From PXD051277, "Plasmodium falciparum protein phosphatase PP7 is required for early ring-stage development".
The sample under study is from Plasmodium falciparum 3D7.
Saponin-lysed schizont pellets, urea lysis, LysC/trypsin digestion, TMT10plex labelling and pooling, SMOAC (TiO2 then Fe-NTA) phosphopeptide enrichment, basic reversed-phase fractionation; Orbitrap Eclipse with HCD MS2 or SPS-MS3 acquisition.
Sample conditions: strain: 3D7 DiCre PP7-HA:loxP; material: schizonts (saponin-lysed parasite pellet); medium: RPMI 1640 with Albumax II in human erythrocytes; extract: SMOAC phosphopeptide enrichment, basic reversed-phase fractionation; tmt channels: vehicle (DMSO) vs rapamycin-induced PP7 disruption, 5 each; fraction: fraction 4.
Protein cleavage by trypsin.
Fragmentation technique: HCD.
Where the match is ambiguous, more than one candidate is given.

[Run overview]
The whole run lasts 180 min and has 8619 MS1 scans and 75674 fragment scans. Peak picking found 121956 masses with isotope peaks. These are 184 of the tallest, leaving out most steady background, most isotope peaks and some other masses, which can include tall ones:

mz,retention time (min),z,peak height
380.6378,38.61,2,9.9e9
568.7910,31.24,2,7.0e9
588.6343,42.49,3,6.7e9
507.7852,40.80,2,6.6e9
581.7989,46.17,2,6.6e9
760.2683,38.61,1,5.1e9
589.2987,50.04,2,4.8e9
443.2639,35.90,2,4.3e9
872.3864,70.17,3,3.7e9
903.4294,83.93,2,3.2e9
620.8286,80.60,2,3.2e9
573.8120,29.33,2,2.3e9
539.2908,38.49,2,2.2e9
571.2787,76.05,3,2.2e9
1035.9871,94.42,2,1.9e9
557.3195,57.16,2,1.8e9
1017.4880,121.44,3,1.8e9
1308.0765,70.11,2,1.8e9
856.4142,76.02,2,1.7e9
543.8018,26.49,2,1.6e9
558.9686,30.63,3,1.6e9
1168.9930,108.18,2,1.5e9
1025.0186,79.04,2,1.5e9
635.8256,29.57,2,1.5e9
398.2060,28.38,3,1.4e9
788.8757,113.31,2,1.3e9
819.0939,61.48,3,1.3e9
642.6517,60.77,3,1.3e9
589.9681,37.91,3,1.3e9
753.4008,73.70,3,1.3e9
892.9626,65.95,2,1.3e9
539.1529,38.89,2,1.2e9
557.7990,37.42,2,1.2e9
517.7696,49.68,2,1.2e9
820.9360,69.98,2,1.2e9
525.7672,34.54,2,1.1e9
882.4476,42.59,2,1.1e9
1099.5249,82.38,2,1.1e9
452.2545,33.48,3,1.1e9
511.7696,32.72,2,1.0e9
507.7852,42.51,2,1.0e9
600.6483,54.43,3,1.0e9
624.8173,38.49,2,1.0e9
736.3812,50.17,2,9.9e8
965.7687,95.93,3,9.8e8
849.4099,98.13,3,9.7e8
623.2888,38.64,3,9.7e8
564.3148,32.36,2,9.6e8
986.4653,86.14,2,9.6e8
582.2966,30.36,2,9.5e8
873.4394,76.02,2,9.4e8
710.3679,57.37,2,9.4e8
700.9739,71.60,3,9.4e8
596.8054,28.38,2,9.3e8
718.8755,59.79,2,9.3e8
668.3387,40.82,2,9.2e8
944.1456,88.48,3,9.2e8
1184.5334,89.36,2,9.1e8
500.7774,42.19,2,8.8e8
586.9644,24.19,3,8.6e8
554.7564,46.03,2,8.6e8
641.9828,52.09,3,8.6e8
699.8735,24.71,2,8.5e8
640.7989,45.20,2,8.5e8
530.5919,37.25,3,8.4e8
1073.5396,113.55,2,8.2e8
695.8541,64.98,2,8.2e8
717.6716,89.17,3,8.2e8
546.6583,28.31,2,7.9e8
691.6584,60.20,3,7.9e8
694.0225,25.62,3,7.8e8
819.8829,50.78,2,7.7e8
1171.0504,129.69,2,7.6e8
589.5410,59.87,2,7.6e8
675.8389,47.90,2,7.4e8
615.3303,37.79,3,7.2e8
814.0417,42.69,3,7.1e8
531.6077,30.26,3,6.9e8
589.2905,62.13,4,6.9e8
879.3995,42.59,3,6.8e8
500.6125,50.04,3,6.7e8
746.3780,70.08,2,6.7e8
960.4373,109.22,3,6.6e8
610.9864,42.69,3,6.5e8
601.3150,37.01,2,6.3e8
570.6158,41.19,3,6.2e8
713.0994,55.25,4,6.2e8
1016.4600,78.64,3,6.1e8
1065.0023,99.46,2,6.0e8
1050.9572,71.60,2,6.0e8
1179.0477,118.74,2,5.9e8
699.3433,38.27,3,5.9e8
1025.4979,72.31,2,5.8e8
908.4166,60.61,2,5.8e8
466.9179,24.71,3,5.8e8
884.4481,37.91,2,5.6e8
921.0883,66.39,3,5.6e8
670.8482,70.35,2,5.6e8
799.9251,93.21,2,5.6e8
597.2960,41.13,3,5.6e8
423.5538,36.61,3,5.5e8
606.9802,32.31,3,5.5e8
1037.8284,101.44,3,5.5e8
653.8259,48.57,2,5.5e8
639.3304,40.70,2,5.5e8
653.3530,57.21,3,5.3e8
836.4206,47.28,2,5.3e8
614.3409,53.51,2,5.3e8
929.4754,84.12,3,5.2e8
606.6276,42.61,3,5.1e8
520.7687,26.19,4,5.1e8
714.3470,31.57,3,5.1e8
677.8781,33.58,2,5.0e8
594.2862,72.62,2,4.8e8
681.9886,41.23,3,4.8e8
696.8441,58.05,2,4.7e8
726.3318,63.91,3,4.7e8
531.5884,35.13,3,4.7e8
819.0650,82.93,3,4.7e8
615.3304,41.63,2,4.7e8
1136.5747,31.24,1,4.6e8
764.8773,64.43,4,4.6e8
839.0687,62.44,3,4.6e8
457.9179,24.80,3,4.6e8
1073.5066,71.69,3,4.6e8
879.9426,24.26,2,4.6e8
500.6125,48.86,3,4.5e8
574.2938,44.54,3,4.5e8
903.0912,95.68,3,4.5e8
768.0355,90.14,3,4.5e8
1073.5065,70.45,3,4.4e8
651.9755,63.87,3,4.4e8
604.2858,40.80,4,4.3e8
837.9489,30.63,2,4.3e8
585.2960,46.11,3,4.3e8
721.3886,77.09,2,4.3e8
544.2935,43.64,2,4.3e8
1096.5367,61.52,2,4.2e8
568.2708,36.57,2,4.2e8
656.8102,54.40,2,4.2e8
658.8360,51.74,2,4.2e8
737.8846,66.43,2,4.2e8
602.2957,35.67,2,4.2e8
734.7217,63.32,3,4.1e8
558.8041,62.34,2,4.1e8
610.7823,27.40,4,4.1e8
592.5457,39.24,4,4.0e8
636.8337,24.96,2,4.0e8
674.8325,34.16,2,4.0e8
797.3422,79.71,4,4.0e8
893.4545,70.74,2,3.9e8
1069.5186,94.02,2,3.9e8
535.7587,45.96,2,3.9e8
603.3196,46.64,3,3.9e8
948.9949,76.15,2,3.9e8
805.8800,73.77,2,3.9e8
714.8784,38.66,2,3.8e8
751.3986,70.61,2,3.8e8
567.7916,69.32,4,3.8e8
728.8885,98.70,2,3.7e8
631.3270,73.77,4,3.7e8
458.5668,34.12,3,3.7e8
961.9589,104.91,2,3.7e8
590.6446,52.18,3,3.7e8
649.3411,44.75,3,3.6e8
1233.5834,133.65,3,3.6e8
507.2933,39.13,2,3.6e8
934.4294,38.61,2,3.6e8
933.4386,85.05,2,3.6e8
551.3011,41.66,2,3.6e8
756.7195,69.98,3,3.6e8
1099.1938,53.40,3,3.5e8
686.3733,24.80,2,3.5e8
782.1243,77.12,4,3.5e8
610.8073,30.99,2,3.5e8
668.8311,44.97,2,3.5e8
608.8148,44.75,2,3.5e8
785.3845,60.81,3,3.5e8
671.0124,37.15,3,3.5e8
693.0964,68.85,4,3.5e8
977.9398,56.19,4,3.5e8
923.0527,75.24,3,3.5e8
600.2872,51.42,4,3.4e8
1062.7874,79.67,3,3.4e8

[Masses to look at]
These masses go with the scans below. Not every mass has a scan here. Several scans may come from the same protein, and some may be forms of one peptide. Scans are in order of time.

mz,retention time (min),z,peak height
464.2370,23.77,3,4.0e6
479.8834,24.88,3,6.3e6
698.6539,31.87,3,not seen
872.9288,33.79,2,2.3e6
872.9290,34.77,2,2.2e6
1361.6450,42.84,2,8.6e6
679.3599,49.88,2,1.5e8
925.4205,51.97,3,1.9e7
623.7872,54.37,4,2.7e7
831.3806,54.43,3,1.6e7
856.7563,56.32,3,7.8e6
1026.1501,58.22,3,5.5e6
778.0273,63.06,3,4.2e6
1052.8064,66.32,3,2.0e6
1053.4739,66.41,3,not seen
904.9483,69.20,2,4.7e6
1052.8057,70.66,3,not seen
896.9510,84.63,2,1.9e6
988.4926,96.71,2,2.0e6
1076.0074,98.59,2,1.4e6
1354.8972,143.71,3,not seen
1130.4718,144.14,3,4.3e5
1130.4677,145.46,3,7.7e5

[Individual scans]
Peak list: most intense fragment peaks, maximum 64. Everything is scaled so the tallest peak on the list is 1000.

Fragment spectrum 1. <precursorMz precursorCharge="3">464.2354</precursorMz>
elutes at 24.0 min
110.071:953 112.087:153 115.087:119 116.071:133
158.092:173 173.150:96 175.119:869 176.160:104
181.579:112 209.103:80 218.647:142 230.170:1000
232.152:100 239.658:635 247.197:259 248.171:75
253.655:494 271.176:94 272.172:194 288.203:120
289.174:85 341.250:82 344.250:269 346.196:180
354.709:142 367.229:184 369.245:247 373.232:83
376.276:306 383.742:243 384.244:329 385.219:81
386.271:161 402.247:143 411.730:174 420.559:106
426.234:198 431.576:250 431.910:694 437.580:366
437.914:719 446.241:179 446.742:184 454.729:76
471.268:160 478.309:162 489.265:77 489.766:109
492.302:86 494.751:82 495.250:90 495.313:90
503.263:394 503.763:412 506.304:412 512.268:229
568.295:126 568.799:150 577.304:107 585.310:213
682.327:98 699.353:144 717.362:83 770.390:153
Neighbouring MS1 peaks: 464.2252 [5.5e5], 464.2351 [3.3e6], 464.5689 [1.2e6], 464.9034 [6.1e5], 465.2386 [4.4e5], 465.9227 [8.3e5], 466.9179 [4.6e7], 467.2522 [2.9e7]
Identified fragments: 175.119 y1; 288.203 y2; 402.247 y3; 386.271 b1; 354.709 b4 2+; 411.730 b5 2+; 158.092 y1-NH3; 271.176 y2-NH3; 385.219 y3-NH3; 471.268 y4-H3PO4; 585.310 y5-H3PO4; 699.353 y6-H3PO4; 770.390 y7-H3PO4; 506.304 b2-NH3; 253.655 b2-NH3 2+; 289.174 b3-NH3 2+; 346.196 b4-NH3 2+; 446.241 b6-H3PO4 2+; 503.263 b7-H3PO4 2+; 431.576 prec-H3PO4 3+; 110.071 imm(H); 112.087 imm(R-NH3); 230.170 whole tag; 446.742 b6-H3PO4 2+ M+1; 503.763 b7-H3PO4 2+ M+1
Assignment: (tmt)-RHANNS(ph)NIR
Estimated probability: 99%

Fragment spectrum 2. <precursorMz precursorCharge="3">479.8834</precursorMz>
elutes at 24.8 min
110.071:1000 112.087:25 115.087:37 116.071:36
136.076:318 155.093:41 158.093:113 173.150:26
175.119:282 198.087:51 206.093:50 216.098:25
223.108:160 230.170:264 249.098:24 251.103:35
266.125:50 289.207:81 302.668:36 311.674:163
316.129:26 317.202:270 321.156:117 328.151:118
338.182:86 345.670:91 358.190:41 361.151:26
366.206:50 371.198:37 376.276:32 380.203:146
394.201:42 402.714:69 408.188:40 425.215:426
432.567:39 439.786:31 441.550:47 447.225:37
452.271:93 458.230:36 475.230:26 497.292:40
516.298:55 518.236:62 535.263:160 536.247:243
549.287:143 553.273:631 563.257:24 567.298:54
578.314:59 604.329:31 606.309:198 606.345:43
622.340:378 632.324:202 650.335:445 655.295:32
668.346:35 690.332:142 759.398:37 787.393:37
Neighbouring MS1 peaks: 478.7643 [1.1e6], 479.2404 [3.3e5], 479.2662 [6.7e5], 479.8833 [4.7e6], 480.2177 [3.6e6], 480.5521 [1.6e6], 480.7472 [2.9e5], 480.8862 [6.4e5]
Identified fragments: 175.119 y1; 338.182 y2; 425.215 y3; 553.273 y4; 690.332 y5; 345.670 y5 2+; 317.202 b1; 567.298 b3; 158.093 y1-NH3; 321.156 y2-NH3; 408.188 y3-NH3; 535.263 y4-H2O; 536.247 y4-NH3; 549.287 b3-H2O; 650.335 b4-H3PO4; 787.393 b5-H3PO4; 394.201 b5-H3PO4 2+; 458.230 b6-H3PO4 2+; 289.207 a1; 452.271 a2; 447.225 prec-H3PO4 3+; 198.087 int(QS-H2O); 216.098 int(QS); 223.108 int(YS-CO); 251.103 int(YS); 266.125 int(HQ); 110.071 imm(H); 112.087 imm(R-NH3); 136.076 imm(Y); 230.170 whole tag
Assignment: (tmt)-SYST(ph)HQSYR
Estimated probability: 50%
Close rivals: (tmt)-SYS(ph)THQSYR (45%)
These differ only in where the modification sits.

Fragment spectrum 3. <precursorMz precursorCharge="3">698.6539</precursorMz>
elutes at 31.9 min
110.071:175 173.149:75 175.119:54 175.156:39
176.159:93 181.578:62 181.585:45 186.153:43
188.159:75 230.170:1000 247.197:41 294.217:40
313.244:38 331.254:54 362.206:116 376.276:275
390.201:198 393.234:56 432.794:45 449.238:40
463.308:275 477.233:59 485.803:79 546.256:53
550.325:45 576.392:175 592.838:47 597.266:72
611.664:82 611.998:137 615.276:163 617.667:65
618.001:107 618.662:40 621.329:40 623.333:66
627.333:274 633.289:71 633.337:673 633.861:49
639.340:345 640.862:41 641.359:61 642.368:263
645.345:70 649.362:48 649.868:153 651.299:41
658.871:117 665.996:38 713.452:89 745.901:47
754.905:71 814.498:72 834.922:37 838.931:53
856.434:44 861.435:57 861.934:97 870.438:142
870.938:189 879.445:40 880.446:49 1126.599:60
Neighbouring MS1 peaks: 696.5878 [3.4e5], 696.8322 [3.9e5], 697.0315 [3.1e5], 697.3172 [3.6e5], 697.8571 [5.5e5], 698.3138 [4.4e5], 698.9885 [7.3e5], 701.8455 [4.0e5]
Identified fragments: 376.276 y1; 463.308 y2; 576.392 y3; 713.452 y4; 814.498 y5; 485.803 y6 2+; 550.325 y7 2+; 642.368 y9 2+; 390.201 b1; 477.233 b2; 546.256 b3-H3PO4; 362.206 a1; 449.238 a2; 665.996 prec-H3PO4 3+; 110.071 imm(H); 230.170 whole tag
Assignment: (tmt)-C(cam)SS(ph)S(ph)PSERTHISK(tmt)
Estimated probability: 65%
Close rivals: (tmt)-C(cam)SSS(ph)PS(ph)ERTHISK(tmt) (15%); (tmt)-C(cam)SS(ph)SPS(ph)ERTHISK(tmt) (15%)
These differ only in where the modification sits.

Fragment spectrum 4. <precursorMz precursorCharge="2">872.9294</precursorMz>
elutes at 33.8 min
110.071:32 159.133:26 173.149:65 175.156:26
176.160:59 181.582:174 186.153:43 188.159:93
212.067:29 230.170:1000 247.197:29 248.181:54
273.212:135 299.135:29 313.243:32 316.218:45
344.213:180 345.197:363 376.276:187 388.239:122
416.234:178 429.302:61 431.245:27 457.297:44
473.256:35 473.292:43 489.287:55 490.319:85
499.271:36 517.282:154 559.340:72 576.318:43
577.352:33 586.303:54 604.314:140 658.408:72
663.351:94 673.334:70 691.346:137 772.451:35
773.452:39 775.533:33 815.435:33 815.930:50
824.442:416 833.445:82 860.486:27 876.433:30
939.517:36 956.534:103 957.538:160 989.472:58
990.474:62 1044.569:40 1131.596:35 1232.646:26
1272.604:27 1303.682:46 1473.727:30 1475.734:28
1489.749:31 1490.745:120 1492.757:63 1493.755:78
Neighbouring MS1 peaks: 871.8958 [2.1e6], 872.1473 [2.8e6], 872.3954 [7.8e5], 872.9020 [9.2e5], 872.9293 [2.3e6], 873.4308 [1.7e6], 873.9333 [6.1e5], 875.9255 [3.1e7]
Identified fragments: 376.276 y1; 490.319 y2; 345.197 b1; 416.234 b2; 517.282 b3; 604.314 b4; 691.346 b5; 989.472 b8; 473.292 y2-NH3; 559.340 y3-H3PO4; 658.408 y4-H3PO4; 772.451 y5-H3PO4; 956.534 y7-H3PO4; 499.271 b3-H2O; 586.303 b4-H2O; 673.334 b5-H2O; 388.239 a2; 489.287 a3; 576.318 a4; 663.351 a5; 299.135 int(PSN); 230.170 whole tag; 990.474 b8 M+1
Assignment: (tmt)-DATSSPSNVS(ph)NK(tmt)
Estimated probability: 99%

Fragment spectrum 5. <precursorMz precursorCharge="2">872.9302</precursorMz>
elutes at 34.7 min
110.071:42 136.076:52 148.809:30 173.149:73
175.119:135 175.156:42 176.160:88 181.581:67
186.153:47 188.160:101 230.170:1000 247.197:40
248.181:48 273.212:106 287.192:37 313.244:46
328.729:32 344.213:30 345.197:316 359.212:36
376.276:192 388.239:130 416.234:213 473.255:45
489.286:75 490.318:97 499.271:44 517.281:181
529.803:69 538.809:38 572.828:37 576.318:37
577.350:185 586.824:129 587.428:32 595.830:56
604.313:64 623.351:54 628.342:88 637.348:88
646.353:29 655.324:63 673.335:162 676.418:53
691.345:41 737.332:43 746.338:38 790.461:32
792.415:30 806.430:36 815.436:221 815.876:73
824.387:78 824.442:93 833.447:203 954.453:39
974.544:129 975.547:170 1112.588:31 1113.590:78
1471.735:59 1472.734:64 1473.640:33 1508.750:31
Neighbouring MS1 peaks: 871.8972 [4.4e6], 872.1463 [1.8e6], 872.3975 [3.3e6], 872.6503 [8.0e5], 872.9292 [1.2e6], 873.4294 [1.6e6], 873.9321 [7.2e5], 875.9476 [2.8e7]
The same precursor as scan 4. A modification may sit on another residue here, which would move the fragments between the two sites. Shared peaks include that scan's b1, b2, b3, b4, y1 and y2.
Identified fragments: 376.276 y1; 490.318 y2; 577.350 y3; 676.418 y4; 790.461 y5; 974.544 y7; 345.197 b1; 416.234 b2; 517.281 b3; 604.313 b4; 499.271 b3-H2O; 673.335 b5-H3PO4; 388.239 a2; 489.286 a3; 576.318 a4; 230.170 whole tag
Assignment: (tmt)-DATSS(ph)PSNVSNK(tmt)
Estimated probability: 95%

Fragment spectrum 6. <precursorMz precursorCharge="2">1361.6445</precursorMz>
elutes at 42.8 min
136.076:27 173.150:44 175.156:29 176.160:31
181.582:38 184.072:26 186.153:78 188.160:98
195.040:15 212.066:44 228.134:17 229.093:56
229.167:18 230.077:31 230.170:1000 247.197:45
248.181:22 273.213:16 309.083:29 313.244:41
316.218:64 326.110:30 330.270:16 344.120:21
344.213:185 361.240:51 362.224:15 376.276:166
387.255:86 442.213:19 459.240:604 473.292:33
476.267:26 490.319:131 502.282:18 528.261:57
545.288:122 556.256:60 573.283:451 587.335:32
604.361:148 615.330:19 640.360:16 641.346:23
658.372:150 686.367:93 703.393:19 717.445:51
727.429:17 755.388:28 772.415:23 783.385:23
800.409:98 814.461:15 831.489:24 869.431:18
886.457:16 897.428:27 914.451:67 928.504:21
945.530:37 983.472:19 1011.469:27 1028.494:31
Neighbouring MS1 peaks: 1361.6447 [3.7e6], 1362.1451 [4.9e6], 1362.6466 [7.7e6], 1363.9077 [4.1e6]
Identified fragments: 376.276 y1; 490.319 y2; 604.361 y3; 717.445 y4; 831.489 y5; 945.530 y6; 783.385 y11 2+; 344.213 b1; 459.240 b2; 573.283 b3; 686.367 b4; 800.409 b5; 914.451 b6; 1028.494 b7; 473.292 y2-NH3; 587.335 y3-NH3; 814.461 y5-NH3; 928.504 y6-NH3; 442.213 b2-NH3; 556.256 b3-NH3; 897.428 b6-NH3; 1011.469 b7-NH3; 316.218 a1; 545.288 a3; 658.372 a4; 772.415 a5; 886.457 a6; 228.134 int(NI); 229.093 int(NN); 230.077 int(DN); 344.120 int(DNN); 136.076 imm(Y); 230.170 whole tag
Assignment: (tmt)-NDNINNNENNNYDNNINNK(tmt)
Estimated probability: 99%

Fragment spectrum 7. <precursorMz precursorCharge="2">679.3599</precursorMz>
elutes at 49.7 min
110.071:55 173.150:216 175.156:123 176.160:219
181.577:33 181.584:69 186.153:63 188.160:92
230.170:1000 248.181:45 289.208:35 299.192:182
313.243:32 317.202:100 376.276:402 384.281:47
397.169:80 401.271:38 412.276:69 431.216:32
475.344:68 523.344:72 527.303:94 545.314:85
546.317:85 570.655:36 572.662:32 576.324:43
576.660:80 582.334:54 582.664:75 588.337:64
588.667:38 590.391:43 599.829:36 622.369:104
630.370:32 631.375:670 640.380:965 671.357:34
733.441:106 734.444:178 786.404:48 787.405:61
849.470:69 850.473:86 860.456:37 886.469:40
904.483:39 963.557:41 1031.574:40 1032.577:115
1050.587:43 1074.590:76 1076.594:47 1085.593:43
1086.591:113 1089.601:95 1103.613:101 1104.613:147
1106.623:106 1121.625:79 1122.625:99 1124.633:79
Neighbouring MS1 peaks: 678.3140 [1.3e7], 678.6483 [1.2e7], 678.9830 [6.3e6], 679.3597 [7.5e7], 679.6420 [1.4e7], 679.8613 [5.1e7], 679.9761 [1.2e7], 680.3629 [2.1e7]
Identified fragments: 376.276 y1; 475.344 y2; 733.441 y5; 397.169 b1; 412.276 b2-H3PO4; 527.303 b3-H3PO4; 671.357 b5-H3PO4; 630.370 prec-H3PO4 2+; 230.170 whole tag
Assignment: (tmt)-S(ph)IDGSNVK(tmt)
Estimated probability: 90%

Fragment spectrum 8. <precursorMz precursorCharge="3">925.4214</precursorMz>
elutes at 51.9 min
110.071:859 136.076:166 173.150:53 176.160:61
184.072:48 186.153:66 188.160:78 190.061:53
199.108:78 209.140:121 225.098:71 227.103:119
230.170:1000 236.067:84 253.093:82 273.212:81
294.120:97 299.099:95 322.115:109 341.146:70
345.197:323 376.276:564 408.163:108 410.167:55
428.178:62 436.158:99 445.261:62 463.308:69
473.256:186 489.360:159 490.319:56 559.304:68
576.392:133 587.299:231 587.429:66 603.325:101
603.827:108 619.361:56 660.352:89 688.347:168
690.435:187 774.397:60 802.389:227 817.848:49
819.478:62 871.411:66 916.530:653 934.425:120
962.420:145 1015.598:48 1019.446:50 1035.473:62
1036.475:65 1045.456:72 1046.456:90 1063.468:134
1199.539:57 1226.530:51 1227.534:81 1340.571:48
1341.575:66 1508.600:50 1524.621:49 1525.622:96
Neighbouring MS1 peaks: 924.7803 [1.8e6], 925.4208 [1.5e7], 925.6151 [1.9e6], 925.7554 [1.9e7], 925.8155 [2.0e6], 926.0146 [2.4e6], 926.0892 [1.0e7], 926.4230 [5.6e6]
Identified fragments: 376.276 y1; 489.360 y2; 576.392 y3; 690.435 y4; 819.478 y5; 916.530 y6; 1015.598 y7; 345.197 b1; 473.256 b2; 587.299 b3; 688.347 b4; 802.389 b5; 962.420 b6; 1063.468 b7; 1226.530 b8; 1340.571 b9; 1045.456 b7-H2O; 1524.621 b11-H3PO4; 445.261 a2; 559.304 a3; 660.352 a4; 774.397 a5; 934.425 a6; 1035.473 a7; 199.108 int(PE-CO); 225.098 int(DH-CO); 227.103 int(PE); 253.093 int(DH); 341.146 int(PEN); 428.178 int(PENS); 110.071 imm(H); 136.076 imm(Y); 230.170 whole tag; 1036.475 a7 M+1; 1046.456 b7-H2O M+1; 1341.575 b9 M+1
Assignment: (tmt)-DQNTNC(cam)TYNS(ph)DHVPENSLK(tmt)
Estimated probability: 99%

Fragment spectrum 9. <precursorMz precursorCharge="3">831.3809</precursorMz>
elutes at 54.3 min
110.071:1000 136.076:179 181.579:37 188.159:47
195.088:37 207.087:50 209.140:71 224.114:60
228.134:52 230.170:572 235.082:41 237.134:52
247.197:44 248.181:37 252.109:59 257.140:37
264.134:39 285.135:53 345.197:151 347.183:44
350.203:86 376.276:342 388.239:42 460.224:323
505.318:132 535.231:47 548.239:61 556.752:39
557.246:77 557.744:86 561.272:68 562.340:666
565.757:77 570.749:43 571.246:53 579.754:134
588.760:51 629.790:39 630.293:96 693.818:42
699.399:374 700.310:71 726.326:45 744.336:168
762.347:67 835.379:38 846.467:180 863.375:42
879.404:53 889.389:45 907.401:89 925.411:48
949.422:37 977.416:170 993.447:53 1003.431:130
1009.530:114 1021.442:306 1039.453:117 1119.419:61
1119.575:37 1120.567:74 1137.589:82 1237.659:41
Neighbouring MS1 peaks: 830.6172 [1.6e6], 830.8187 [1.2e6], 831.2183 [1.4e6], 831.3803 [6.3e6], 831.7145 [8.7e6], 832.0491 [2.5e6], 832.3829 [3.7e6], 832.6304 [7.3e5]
Identified fragments: 376.276 y1; 505.318 y2; 562.340 y3; 699.399 y4; 350.203 y4 2+; 846.467 y5; 1009.530 y6; 1137.589 y7; 345.197 b1; 460.224 b2; 561.272 b3; 1119.419 b7; 1119.575 y7-H2O; 1120.567 y7-NH3; 630.293 b4-H3PO4; 744.336 b5-H3PO4; 907.401 b6-H3PO4; 1021.442 b7-H3PO4; 579.754 b8-H3PO4 2+; 195.088 int(HG); 209.140 int(HV-CO); 224.114 int(NH-CO); 228.134 int(VQ); 237.134 int(HV); 252.109 int(NH); 257.140 int(FH-CO); 285.135 int(FH); 110.071 imm(H); 136.076 imm(Y); 230.170 whole tag
Assignment: (tmt)-DDTS(ph)NYNHVQYFHGEK(tmt)
Estimated probability: 98%

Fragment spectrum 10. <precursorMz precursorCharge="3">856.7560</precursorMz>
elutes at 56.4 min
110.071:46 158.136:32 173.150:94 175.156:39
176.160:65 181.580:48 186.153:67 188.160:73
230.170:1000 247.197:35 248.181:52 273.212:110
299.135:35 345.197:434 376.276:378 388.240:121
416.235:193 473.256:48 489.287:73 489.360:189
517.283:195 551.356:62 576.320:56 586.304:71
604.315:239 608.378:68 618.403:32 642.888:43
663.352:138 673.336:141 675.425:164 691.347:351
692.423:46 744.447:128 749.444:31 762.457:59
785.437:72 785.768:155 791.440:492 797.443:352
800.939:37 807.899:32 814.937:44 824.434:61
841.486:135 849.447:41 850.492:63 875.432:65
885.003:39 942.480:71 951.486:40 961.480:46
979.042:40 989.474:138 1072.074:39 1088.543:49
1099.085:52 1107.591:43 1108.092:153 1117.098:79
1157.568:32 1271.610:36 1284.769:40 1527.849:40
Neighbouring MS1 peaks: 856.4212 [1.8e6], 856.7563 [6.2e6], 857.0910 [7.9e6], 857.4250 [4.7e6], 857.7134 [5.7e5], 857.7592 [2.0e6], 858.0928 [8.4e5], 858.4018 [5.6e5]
Compared with scan 5, the neutral mass is about 823.40 Da heavier. Shared peaks include that scan's b1, b2, b3, b4 and y1.
Identified fragments: 376.276 y1; 489.360 y2; 618.403 y3; 675.425 y4; 345.197 b1; 416.235 b2; 517.283 b3; 604.315 b4; 691.347 b5; 875.432 b7; 989.474 b8; 1088.543 b9; 744.447 y5-H3PO4; 551.356 y6-H3PO4 2+; 608.378 y7-H3PO4 2+; 586.304 b4-H2O; 673.336 b5-H2O; 1157.568 b10-H3PO4; 1271.610 b11-H3PO4; 814.937 b12-H3PO4 2+; 388.240 a2; 489.287 a3; 576.320 a4; 663.352 a5; 961.480 a8; 299.135 int(PSN); 230.170 whole tag
Assignment: (tmt)-DATSSPSNVS(ph)NK(tmt)S(ph)GEIK(tmt)
Estimated probability: 99%

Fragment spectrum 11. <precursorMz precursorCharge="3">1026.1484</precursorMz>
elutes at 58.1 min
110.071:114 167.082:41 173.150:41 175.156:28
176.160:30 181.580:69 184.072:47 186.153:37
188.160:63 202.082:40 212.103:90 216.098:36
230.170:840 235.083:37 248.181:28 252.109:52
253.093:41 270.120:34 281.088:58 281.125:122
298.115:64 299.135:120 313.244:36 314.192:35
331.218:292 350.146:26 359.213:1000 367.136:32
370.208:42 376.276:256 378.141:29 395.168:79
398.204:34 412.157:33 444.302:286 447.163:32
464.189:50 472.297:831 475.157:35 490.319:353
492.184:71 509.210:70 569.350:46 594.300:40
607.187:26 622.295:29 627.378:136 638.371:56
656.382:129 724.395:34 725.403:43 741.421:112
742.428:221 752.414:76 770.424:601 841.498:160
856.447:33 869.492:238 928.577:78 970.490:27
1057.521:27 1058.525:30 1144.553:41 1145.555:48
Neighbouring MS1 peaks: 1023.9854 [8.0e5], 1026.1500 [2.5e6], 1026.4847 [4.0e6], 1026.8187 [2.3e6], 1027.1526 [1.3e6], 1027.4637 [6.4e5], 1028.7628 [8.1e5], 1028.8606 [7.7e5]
Identified fragments: 376.276 y1; 490.319 y2; 627.378 y3; 314.192 y3 2+; 741.421 y4; 856.447 y5; 970.490 y6; 1057.521 y7; 1144.553 y8; 359.213 b1; 472.297 b2; 569.350 b3; 656.382 b4; 770.424 b5; 869.492 b6; 724.395 y4-NH3; 638.371 b4-H2O; 752.414 b5-H2O; 331.218 a1; 444.302 a2; 742.428 a5; 841.498 a6; 184.072 int(SN-H2O); 202.082 int(SN); 212.103 int(PN); 216.098 int(TN); 252.109 int(NH); 281.125 int(PSN-H2O); 299.135 int(PSN); 367.136 int(DNH); 398.204 int(PSNV); 607.187 int(PNS(ph)NN); 110.071 imm(H); 230.170 whole tag; 1058.525 y7 M+1; 1145.555 y8 M+1
Assignment: (tmt)-EIPSNVPNS(ph)NNLTNESSNDNHNK(tmt)
Estimated probability: 60%
Close rivals: (tmt)-EIPSNVPNSNNLT(ph)NESSNDNHNK(tmt) (35%)
These differ only in where the modification sits.

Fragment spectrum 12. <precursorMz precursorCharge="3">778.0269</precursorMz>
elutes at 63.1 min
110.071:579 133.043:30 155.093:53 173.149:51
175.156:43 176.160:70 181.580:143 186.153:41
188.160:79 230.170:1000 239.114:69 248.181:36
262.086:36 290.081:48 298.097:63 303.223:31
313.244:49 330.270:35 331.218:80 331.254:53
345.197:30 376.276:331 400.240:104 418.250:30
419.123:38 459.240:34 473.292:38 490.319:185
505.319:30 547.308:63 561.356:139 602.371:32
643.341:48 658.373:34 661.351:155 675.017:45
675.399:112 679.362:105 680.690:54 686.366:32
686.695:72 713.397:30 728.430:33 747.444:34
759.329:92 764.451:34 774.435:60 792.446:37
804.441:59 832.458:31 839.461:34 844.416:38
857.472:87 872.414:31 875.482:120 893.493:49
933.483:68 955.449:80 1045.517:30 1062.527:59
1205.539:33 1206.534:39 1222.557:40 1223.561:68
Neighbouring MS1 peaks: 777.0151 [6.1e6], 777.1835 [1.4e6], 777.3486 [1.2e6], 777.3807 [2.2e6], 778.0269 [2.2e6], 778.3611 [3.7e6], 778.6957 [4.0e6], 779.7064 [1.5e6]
Identified fragments: 376.276 y1; 490.319 y2; 561.356 y3; 675.399 y4; 804.441 y5; 933.483 y6; 1062.527 y7; 1222.557 y8; 331.218 b1; 759.329 b4; 872.414 b5; 473.292 y2-NH3; 658.373 y4-NH3; 1205.539 y8-NH3; 400.240 b2-H3PO4; 547.308 b3-H3PO4; 661.351 b4-H3PO4; 774.435 b5-H3PO4; 875.482 b6-H3PO4; 955.449 b6-H2O; 303.223 a1; 844.416 a5; 239.114 int(TH); 262.086 int(C(cam)E-CO); 290.081 int(C(cam)E); 298.097 int(HC(cam)); 419.123 int(C(cam)EE); 110.071 imm(H); 133.043 imm(C(cam)); 230.170 whole tag; 1206.534 y8-NH3 M+1
Assignment: (tmt)-TS(ph)FNITHC(cam)EEENANK(tmt)
Estimated probability: 98%

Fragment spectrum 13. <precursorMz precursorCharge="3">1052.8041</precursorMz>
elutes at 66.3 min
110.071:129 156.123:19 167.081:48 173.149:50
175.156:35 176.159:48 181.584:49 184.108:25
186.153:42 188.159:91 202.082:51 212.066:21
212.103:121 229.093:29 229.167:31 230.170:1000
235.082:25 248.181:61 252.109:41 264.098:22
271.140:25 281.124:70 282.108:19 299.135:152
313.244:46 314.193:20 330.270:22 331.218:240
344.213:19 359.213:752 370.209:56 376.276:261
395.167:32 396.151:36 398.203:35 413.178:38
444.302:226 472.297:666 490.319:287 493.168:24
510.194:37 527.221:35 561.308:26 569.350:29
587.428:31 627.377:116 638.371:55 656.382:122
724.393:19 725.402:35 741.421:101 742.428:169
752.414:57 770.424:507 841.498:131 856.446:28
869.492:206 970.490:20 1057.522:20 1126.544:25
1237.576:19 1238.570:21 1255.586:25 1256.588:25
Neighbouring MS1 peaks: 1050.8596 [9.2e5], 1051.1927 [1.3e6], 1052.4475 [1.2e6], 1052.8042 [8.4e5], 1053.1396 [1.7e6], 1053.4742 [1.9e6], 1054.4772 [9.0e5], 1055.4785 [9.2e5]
Identified fragments: 376.276 y1; 490.319 y2; 627.377 y3; 314.193 y3 2+; 741.421 y4; 856.446 y5; 970.490 y6; 1057.522 y7; 359.213 b1; 472.297 b2; 569.350 b3; 656.382 b4; 770.424 b5; 869.492 b6; 724.393 y4-NH3; 1126.544 y8-H3PO4; 1255.586 y9-H3PO4; 638.371 b4-H2O; 752.414 b5-H2O; 331.218 a1; 444.302 a2; 742.428 a5; 841.498 a6; 184.108 int(PN-CO); 202.082 int(SN); 212.103 int(PN); 229.093 int(NN); 252.109 int(NH); 281.124 int(PSN-H2O); 299.135 int(PSN); 398.203 int(PSNV); 110.071 imm(H); 230.170 whole tag; 1256.588 y9-H3PO4 M+1
Assignment: (tmt)-EIPSNVPNS(ph)NNLTNES(ph)SNDNHNK(tmt)
Estimated probability: 60%
Close rivals: (tmt)-EIPSNVPNSNNLT(ph)NES(ph)SNDNHNK(tmt) (20%); (tmt)-EIPSNVPNS(ph)NNLT(ph)NESSNDNHNK(tmt) (10%)
These differ only in where the modification sits.

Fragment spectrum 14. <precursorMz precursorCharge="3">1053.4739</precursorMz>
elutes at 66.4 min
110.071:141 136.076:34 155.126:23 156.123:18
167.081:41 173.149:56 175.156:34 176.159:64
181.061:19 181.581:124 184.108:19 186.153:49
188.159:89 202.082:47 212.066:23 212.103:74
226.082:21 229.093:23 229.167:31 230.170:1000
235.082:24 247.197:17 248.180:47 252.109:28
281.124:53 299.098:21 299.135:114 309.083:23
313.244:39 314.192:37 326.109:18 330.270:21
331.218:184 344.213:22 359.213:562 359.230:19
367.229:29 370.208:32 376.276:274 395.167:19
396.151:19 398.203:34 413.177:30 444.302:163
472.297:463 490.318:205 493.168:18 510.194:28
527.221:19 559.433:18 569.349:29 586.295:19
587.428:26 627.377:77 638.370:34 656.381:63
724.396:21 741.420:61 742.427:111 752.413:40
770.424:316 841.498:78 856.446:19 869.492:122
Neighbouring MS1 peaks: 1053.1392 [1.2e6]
Identified fragments: 376.276 y1; 490.318 y2; 627.377 y3; 314.192 y3 2+; 741.420 y4; 856.446 y5; 359.213 b1; 472.297 b2; 569.349 b3; 656.381 b4; 770.424 b5; 869.492 b6; 724.396 y4-NH3; 638.370 b4-H2O; 752.413 b5-H2O; 331.218 a1; 444.302 a2; 742.427 a5; 841.498 a6; 184.108 int(PN-CO); 202.082 int(SN); 212.103 int(PN); 229.093 int(NN); 252.109 int(NH); 281.124 int(PSN-H2O); 299.135 int(PSN); 398.203 int(PSNV); 110.071 imm(H); 230.170 whole tag
Assignment: (tmt)-EIPSNVPNS(ph)NNLTNES(ph)SNDNHNK(tmt) isolated at M+2
Estimated probability: 25%
Close rivals: (tmt)-EIPSNVPNSNNLTNES(ph)S(ph)NDNHNK(tmt) isolated at M+2 (20%); (tmt)-EIPSNVPNS(ph)NNLT(ph)NESSNDNHNK(tmt) isolated at M+2 (15%); (tmt)-EIPSNVPNS(ph)NNLTNESS(ph)NDNHNK(tmt) isolated at M+2 (15%); anything else (25%)
These differ only in where the modification sits.

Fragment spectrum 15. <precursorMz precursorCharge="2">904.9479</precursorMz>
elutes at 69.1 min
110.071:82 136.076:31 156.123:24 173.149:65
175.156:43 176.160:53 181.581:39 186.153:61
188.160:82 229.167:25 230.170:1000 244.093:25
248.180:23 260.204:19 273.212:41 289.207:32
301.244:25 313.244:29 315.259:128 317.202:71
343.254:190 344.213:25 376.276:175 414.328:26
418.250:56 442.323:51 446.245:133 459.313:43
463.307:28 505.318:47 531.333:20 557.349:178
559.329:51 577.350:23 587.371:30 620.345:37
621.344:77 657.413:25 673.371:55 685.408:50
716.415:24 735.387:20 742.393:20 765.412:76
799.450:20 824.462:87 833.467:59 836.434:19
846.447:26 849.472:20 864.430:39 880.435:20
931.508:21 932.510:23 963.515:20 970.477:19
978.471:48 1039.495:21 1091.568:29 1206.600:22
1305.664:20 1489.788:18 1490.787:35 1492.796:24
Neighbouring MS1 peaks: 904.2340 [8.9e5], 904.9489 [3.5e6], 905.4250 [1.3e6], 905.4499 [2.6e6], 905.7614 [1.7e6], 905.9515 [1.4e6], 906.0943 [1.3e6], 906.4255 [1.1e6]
Identified fragments: 376.276 y1; 343.254 b1; 442.323 b2; 557.349 b3; 685.408 b4; 459.313 y2-CH4SO; 587.371 y3-CH4SO; 716.415 y4-CH4SO; 931.508 b6-H3PO4; 315.259 a1; 414.328 a2; 657.413 a4; 136.076 imm(Y); 230.170 whole tag; 932.510 b6-H3PO4 M+1
Assignment: (tmt)-LVDQYT(ph)EQM(ox)K(tmt)
Estimated probability: 90%
Close rivals: (tmt)-LVDQY(ph)TEQM(ox)K(tmt) (10%)
These differ only in where the modification sits.

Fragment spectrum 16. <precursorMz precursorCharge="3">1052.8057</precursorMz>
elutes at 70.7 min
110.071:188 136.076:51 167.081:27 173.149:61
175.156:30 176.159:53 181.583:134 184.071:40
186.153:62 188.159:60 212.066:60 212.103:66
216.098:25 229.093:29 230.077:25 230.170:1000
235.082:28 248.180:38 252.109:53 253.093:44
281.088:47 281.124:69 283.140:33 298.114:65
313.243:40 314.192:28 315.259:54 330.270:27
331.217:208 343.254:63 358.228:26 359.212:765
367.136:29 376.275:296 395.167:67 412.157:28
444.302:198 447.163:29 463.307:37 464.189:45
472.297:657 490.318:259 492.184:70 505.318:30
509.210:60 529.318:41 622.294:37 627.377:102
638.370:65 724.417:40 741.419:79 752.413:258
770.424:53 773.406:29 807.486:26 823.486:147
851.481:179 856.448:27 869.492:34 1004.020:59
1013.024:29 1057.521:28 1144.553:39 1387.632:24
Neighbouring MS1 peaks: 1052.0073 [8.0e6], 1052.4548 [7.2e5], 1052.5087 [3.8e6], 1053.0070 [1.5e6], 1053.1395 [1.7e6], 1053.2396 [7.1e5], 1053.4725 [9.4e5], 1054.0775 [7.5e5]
Identified fragments: 376.275 y1; 490.318 y2; 627.377 y3; 314.192 y3 2+; 741.419 y4; 856.448 y5; 1057.521 y7; 1144.553 y8; 1387.632 y10; 359.212 b1; 472.297 b2; 770.424 b5; 869.492 b6; 638.370 b4-H2O; 752.413 b5-H2O; 851.481 b6-H2O; 331.217 a1; 444.302 a2; 212.103 int(PN); 229.093 int(NN); 230.077 int(ND); 252.109 int(NH); 367.136 int(DNH); 110.071 imm(H); 230.170 whole tag
Assignment: (tmt)-EIPSNVPNS(ph)NNLT(ph)NESSNDNHNK(tmt)
Estimated probability: 90%

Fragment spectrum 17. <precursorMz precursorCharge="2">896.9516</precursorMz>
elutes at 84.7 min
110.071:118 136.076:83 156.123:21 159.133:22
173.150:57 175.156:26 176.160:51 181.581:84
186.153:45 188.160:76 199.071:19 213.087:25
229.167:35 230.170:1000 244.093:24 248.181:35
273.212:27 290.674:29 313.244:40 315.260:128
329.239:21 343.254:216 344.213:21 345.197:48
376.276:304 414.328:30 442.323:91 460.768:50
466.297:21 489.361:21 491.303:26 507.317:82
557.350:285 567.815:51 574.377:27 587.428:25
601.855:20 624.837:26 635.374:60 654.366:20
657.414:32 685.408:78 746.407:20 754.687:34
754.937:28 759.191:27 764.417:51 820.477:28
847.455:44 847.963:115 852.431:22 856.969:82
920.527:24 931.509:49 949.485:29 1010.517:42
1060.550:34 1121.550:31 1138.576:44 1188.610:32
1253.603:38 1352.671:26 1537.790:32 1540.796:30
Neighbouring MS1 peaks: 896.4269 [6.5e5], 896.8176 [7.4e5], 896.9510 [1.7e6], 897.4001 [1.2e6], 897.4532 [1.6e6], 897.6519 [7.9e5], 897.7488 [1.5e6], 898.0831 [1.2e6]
Relative to scan 15, the neutral mass is about 15.99 Da lighter. Shared peaks include scan 15's b1, b2, b3, b4 and y1.
Identified fragments: 376.276 y1; 507.317 y2; 635.374 y3; 764.417 y4; 343.254 b1; 442.323 b2; 557.350 b3; 685.408 b4; 746.407 y4-H2O; 847.455 y5-H3PO4; 1010.517 y6-H3PO4; 1138.576 y7-H3PO4; 1253.603 y8-H3PO4; 1352.671 y9-H3PO4; 931.509 b6-H3PO4; 1060.550 b7-H3PO4; 1188.610 b8-H3PO4; 315.260 a1; 414.328 a2; 657.414 a4; 847.963 prec-H3PO4 2+; 244.093 int(DQ); 136.076 imm(Y); 230.170 whole tag
Assignment: (tmt)-LVDQYT(ph)EQMK(tmt)
Estimated probability: 99%

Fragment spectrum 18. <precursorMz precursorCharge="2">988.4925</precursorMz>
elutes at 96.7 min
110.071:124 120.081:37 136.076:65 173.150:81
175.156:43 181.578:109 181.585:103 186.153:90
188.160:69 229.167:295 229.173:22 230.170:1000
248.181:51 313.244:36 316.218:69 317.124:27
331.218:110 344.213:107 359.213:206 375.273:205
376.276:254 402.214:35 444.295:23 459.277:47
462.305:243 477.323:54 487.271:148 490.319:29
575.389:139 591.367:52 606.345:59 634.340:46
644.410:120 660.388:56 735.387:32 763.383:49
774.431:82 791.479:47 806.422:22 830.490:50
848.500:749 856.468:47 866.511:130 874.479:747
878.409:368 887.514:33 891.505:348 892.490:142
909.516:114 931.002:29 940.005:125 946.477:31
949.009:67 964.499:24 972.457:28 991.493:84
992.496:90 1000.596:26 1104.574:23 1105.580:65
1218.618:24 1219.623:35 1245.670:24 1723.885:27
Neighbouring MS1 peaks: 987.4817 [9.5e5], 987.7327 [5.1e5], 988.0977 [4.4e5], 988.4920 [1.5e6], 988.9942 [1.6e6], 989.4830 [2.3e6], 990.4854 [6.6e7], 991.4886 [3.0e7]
Identified fragments: 376.276 y1; 477.323 y2; 591.367 y3; 359.213 b1; 487.271 b2; 634.340 b3; 763.383 b4; 878.409 b5; 991.493 b6; 1104.574 b7; 1218.618 b8; 660.388 y4-H3PO4; 774.431 y5-H3PO4; 887.514 y6-H3PO4; 1000.596 y7-H3PO4; 331.218 a1; 459.277 a2; 606.345 a3; 735.387 a4; 120.081 imm(F); 230.170 whole tag; 992.496 b6 M+1; 1219.623 b8 M+1
Assignment: (tmt)-EQFEDIINS(ph)NTK(tmt)
Estimated probability: 99%

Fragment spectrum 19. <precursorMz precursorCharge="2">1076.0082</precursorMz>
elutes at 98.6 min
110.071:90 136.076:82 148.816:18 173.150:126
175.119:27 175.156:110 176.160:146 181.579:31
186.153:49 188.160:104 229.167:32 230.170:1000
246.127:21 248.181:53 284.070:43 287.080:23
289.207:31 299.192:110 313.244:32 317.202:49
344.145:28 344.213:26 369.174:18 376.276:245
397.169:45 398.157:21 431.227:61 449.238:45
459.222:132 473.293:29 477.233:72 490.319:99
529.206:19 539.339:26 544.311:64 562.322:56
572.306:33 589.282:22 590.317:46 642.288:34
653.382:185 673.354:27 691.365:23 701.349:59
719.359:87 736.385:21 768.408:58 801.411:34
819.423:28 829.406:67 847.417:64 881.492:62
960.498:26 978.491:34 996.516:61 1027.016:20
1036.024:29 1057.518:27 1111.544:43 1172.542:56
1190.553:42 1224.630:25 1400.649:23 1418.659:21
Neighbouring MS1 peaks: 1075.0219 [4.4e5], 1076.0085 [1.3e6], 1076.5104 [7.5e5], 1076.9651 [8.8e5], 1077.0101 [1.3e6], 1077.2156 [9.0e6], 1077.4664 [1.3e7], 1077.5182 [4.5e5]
Identified fragments: 376.276 y1; 490.319 y2; 653.382 y3; 768.408 y4; 881.492 y5; 996.516 y6; 1111.544 y7; 1224.630 y8; 397.169 b1; 473.293 y2-NH3; 459.222 b2-H3PO4; 572.306 b3-H3PO4; 701.349 b4-H3PO4; 829.406 b5-H3PO4; 1057.518 b7-H3PO4; 1172.542 b8-H3PO4; 1400.649 b10-H3PO4; 369.174 a1; 529.206 a2; 642.288 a3; 1027.016 prec-H3PO4 2+; 344.145 int(IDD); 136.076 imm(Y); 230.170 whole tag
Assignment: (tmt)-S(ph)C(cam)IEQIDDIDYNK(tmt)
Estimated probability: 99%

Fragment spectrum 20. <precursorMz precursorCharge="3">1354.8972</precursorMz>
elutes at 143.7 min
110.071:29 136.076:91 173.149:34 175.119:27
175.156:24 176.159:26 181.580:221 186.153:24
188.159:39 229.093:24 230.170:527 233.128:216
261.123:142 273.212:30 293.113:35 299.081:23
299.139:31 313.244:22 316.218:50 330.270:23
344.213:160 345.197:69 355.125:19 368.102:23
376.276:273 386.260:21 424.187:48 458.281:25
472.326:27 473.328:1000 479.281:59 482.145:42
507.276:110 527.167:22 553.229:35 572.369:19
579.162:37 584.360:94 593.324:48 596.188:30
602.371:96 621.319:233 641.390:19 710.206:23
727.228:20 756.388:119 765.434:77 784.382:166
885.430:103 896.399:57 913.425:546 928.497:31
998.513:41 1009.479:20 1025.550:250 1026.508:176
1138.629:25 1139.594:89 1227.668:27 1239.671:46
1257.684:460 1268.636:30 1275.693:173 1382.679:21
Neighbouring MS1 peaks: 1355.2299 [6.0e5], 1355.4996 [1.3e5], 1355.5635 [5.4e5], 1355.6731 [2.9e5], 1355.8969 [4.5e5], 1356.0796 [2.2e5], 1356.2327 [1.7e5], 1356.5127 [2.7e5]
Identified fragments: 376.276 y1; 473.328 y2; 602.371 y3; 765.434 y4; 928.497 y5; 1025.550 y6; 1138.629 y7; 344.213 b1; 507.276 b2; 621.319 b3; 784.382 b4; 913.425 b5; 1026.508 b6; 1139.594 b7; 1268.636 b8; 1382.679 b9; 584.360 y3-H2O; 896.399 b5-NH3; 1009.479 b6-NH3; 316.218 a1; 479.281 a2; 593.324 a3; 756.388 a4; 885.430 a5; 998.513 a6; 229.093 int(NN); 233.128 int(PY-CO); 261.123 int(PY); 293.113 int(YE); 424.187 int(PYY); 553.229 int(PYYE); 136.076 imm(Y); 230.170 whole tag
Assignment: (tmt)-NYNYEIIENEDDNS(ph)SS(ph)C(cam)NNMEIPYYEPK(tmt)
Estimated probability: 35%
Close rivals: (tmt)-NYNYEIIENEDDNSS(ph)S(ph)C(cam)NNMEIPYYEPK(tmt) (30%); (tmt)-NYNYEIIENEDDNS(ph)S(ph)SC(cam)NNMEIPYYEPK(tmt) (30%)
These differ only in where the modification sits.

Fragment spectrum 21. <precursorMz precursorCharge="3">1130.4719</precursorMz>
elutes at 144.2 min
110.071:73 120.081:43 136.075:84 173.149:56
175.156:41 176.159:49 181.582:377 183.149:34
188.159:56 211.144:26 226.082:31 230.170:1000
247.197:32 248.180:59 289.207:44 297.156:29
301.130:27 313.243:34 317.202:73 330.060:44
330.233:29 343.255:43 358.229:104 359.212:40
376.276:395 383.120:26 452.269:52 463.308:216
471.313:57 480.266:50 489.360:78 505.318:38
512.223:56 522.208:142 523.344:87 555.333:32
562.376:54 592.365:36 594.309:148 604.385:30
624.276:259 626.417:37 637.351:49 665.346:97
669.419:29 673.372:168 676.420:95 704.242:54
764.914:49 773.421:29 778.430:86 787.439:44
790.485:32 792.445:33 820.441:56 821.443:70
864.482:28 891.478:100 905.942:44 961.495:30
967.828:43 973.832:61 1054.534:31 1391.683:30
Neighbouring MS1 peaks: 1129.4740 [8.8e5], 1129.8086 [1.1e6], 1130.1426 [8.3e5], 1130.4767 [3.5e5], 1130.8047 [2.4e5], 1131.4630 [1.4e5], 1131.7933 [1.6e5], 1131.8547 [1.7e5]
Identified fragments: 376.276 y1; 463.308 y2; 562.376 y3; 676.420 y4; 358.229 b1; 471.313 b2; 673.372 b4; 820.441 b5; 891.478 b6; 1054.534 b7; 330.233 a1; 792.445 a5; 120.081 imm(F); 136.075 imm(Y); 230.170 whole tag
Assignment: (tmt)-QLSDFAYS(ph)NNNS(ph)TDDEES(ph)NINVSK(tmt)
Estimated probability: 30%
Close rivals: (tmt)-QLSDFAYS(ph)NNNST(ph)DDEES(ph)NINVSK(tmt) (15%); (tmt)-QLSDFAYS(ph)NNNS(ph)T(ph)DDEESNINVSK(tmt) (10%); (tmt)-QLSDFAYSNNNS(ph)T(ph)DDEES(ph)NINVSK(tmt) (5%); anything else (40%)
These differ only in where the modification sits.

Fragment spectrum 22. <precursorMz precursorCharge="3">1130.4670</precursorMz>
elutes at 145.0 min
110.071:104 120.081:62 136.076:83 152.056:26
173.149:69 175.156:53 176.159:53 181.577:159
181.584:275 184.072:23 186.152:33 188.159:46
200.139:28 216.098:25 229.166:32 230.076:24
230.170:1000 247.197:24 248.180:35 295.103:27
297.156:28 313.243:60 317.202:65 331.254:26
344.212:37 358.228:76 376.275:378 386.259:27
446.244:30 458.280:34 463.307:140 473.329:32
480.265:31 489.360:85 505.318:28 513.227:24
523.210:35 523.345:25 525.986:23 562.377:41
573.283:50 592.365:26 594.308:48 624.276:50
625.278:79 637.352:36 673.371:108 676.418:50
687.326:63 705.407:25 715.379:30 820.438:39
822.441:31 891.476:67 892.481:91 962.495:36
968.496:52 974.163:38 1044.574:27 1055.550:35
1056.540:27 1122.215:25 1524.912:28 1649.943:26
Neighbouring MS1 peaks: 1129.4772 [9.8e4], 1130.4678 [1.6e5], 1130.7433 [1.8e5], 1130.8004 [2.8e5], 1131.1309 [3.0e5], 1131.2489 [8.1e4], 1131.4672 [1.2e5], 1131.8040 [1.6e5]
Identified fragments: 376.275 y1; 463.307 y2; 562.377 y3; 676.418 y4; 358.228 b1; 673.371 b4; 820.438 b5; 891.476 b6; 120.081 imm(F); 136.076 imm(Y); 230.170 whole tag
Assignment: (tmt)-QLSDFAY(ph)S(ph)NNNSTDDEES(ph)NINVSK(tmt)
Estimated probability: 15%
Close rivals: (tmt)-QLSDFAY(ph)S(ph)NNNS(ph)TDDEESNINVSK(tmt) (15%); (tmt)-QLSDFAY(ph)SNNNS(ph)TDDEES(ph)NINVSK(tmt) (10%); (tmt)-QLSDFAYS(ph)NNNS(ph)TDDEES(ph)NINVSK(tmt) (10%); anything else (50%)
These differ only in where the modification sits.

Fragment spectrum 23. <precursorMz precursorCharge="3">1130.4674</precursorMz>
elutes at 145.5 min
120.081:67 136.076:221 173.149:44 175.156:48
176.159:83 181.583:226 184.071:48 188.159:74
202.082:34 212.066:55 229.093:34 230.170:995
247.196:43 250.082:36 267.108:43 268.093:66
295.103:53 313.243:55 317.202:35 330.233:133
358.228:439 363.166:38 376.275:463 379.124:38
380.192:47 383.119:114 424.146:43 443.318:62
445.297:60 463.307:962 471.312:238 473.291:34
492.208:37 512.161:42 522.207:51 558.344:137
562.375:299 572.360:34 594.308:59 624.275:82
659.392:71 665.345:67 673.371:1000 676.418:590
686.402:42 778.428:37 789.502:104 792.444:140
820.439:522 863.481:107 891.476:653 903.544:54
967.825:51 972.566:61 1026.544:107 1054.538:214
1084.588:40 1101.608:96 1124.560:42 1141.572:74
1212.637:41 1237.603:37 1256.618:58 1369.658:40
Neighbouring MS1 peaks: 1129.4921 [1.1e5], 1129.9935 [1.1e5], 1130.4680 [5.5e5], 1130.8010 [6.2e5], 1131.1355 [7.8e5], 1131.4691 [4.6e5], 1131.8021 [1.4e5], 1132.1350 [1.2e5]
Identified fragments: 376.275 y1; 463.307 y2; 562.375 y3; 676.418 y4; 789.502 y5; 903.544 y6; 358.228 b1; 471.312 b2; 558.344 b3; 673.371 b4; 820.439 b5; 891.476 b6; 1054.538 b7; 1141.572 b8; 1369.658 b10; 445.297 y2-H2O; 659.392 y4-NH3; 972.566 y7-H3PO4; 1101.608 y8-H3PO4; 1237.603 b9-H2O; 330.233 a1; 443.318 a2; 792.444 a5; 863.481 a6; 1026.544 a7; 184.071 int(SN-H2O); 202.082 int(SN); 229.093 int(NN); 120.081 imm(F); 136.076 imm(Y); 230.170 whole tag
Assignment: (tmt)-QLSDFAYSNNNS(ph)T(ph)DDEES(ph)NINVSK(tmt)
Estimated probability: 90%

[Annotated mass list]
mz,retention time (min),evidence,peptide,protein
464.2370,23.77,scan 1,(tmt)-RHANNS(ph)NIR,Uncharacterized protein (Q8IJI6)
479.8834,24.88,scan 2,(tmt)-SYST(ph)HQSYR (site uncertain),Uncharacterized protein (Q8IJI6)
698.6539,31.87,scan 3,(tmt)-C(cam)SS(ph)S(ph)PSERTHISK(tmt) (site uncertain),Uncharacterized protein (Q8IJI6)
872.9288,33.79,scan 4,(tmt)-DATSSPSNVS(ph)NK(tmt),Uncharacterized protein (Q8IJI6)
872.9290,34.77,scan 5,(tmt)-DATSS(ph)PSNVSNK(tmt),Uncharacterized protein (Q8IJI6)
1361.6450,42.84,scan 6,(tmt)-NDNINNNENNNYDNNINNK(tmt),Uncharacterized protein (Q8IJI6)
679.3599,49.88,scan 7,(tmt)-S(ph)IDGSNVK(tmt),Uncharacterized protein (Q8IJI6)
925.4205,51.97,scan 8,(tmt)-DQNTNC(cam)TYNS(ph)DHVPENSLK(tmt),Uncharacterized protein (Q8IJI6)
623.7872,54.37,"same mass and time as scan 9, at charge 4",(tmt)-DDTS(ph)NYNHVQYFHGEK(tmt),Uncharacterized protein (Q8IJI6)
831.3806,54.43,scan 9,(tmt)-DDTS(ph)NYNHVQYFHGEK(tmt),Uncharacterized protein (Q8IJI6)
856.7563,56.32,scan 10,(tmt)-DATSSPSNVS(ph)NK(tmt)S(ph)GEIK(tmt),Uncharacterized protein (Q8IJI6)
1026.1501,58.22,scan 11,(tmt)-EIPSNVPNS(ph)NNLTNESSNDNHNK(tmt) (site uncertain),Uncharacterized protein (Q8IJI6)
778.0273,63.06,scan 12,(tmt)-TS(ph)FNITHC(cam)EEENANK(tmt),Uncharacterized protein (Q8IJI6)
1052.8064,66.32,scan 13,(tmt)-EIPSNVPNS(ph)NNLTNES(ph)SNDNHNK(tmt) (site uncertain),Uncharacterized protein (Q8IJI6)
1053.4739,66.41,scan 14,(tmt)-EIPSNVPNS(ph)NNLTNES(ph)SNDNHNK(tmt) isolated at M+2 (only a guess),"Uncharacterized protein (Q8IJI6), if the peptide is right"
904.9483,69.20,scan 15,(tmt)-LVDQYT(ph)EQM(ox)K(tmt) (site uncertain),Uncharacterized protein (Q8IJI6)
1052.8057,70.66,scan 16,(tmt)-EIPSNVPNS(ph)NNLT(ph)NESSNDNHNK(tmt),Uncharacterized protein (Q8IJI6)
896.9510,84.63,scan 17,(tmt)-LVDQYT(ph)EQMK(tmt),Uncharacterized protein (Q8IJI6)
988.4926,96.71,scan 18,(tmt)-EQFEDIINS(ph)NTK(tmt),Uncharacterized protein (Q8IJI6)
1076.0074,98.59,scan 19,(tmt)-S(ph)C(cam)IEQIDDIDYNK(tmt),Uncharacterized protein (Q8IJI6)
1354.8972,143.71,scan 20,(tmt)-NYNYEIIENEDDNS(ph)SS(ph)C(cam)NNMEIPYYEPK(tmt) (site uncertain),Uncharacterized protein (Q8IJI6)
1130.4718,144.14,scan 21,(tmt)-QLSDFAYS(ph)NNNS(ph)TDDEES(ph)NINVSK(tmt) (only a guess),"Uncharacterized protein (Q8IJI6), if the peptide is right"
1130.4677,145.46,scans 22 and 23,(tmt)-QLSDFAYSNNNS(ph)T(ph)DDEES(ph)NINVSK(tmt),Uncharacterized protein (Q8IJI6)

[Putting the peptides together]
- Scans 1, 2, 3, 4, 5, 6, 7, 8, 9, 10, 11, 12, 13, 15, 16, 17, 18, 19, 20 and 23: 16 peptides of Uncharacterized protein (PF3D7_1021700, Q8IJI6). These scans cover residues 341-359, 895-913, 1063-1072, 1603-1625, 1646-1660, 1731-1746, 1935-1942, 1976-1992, 2015-2023, 2030-2051, 2093-2104, 2146-2158, 2351-2374 and 2492-2519 of its 6934 residues. Scans 14, 21 and 22 may belong here too.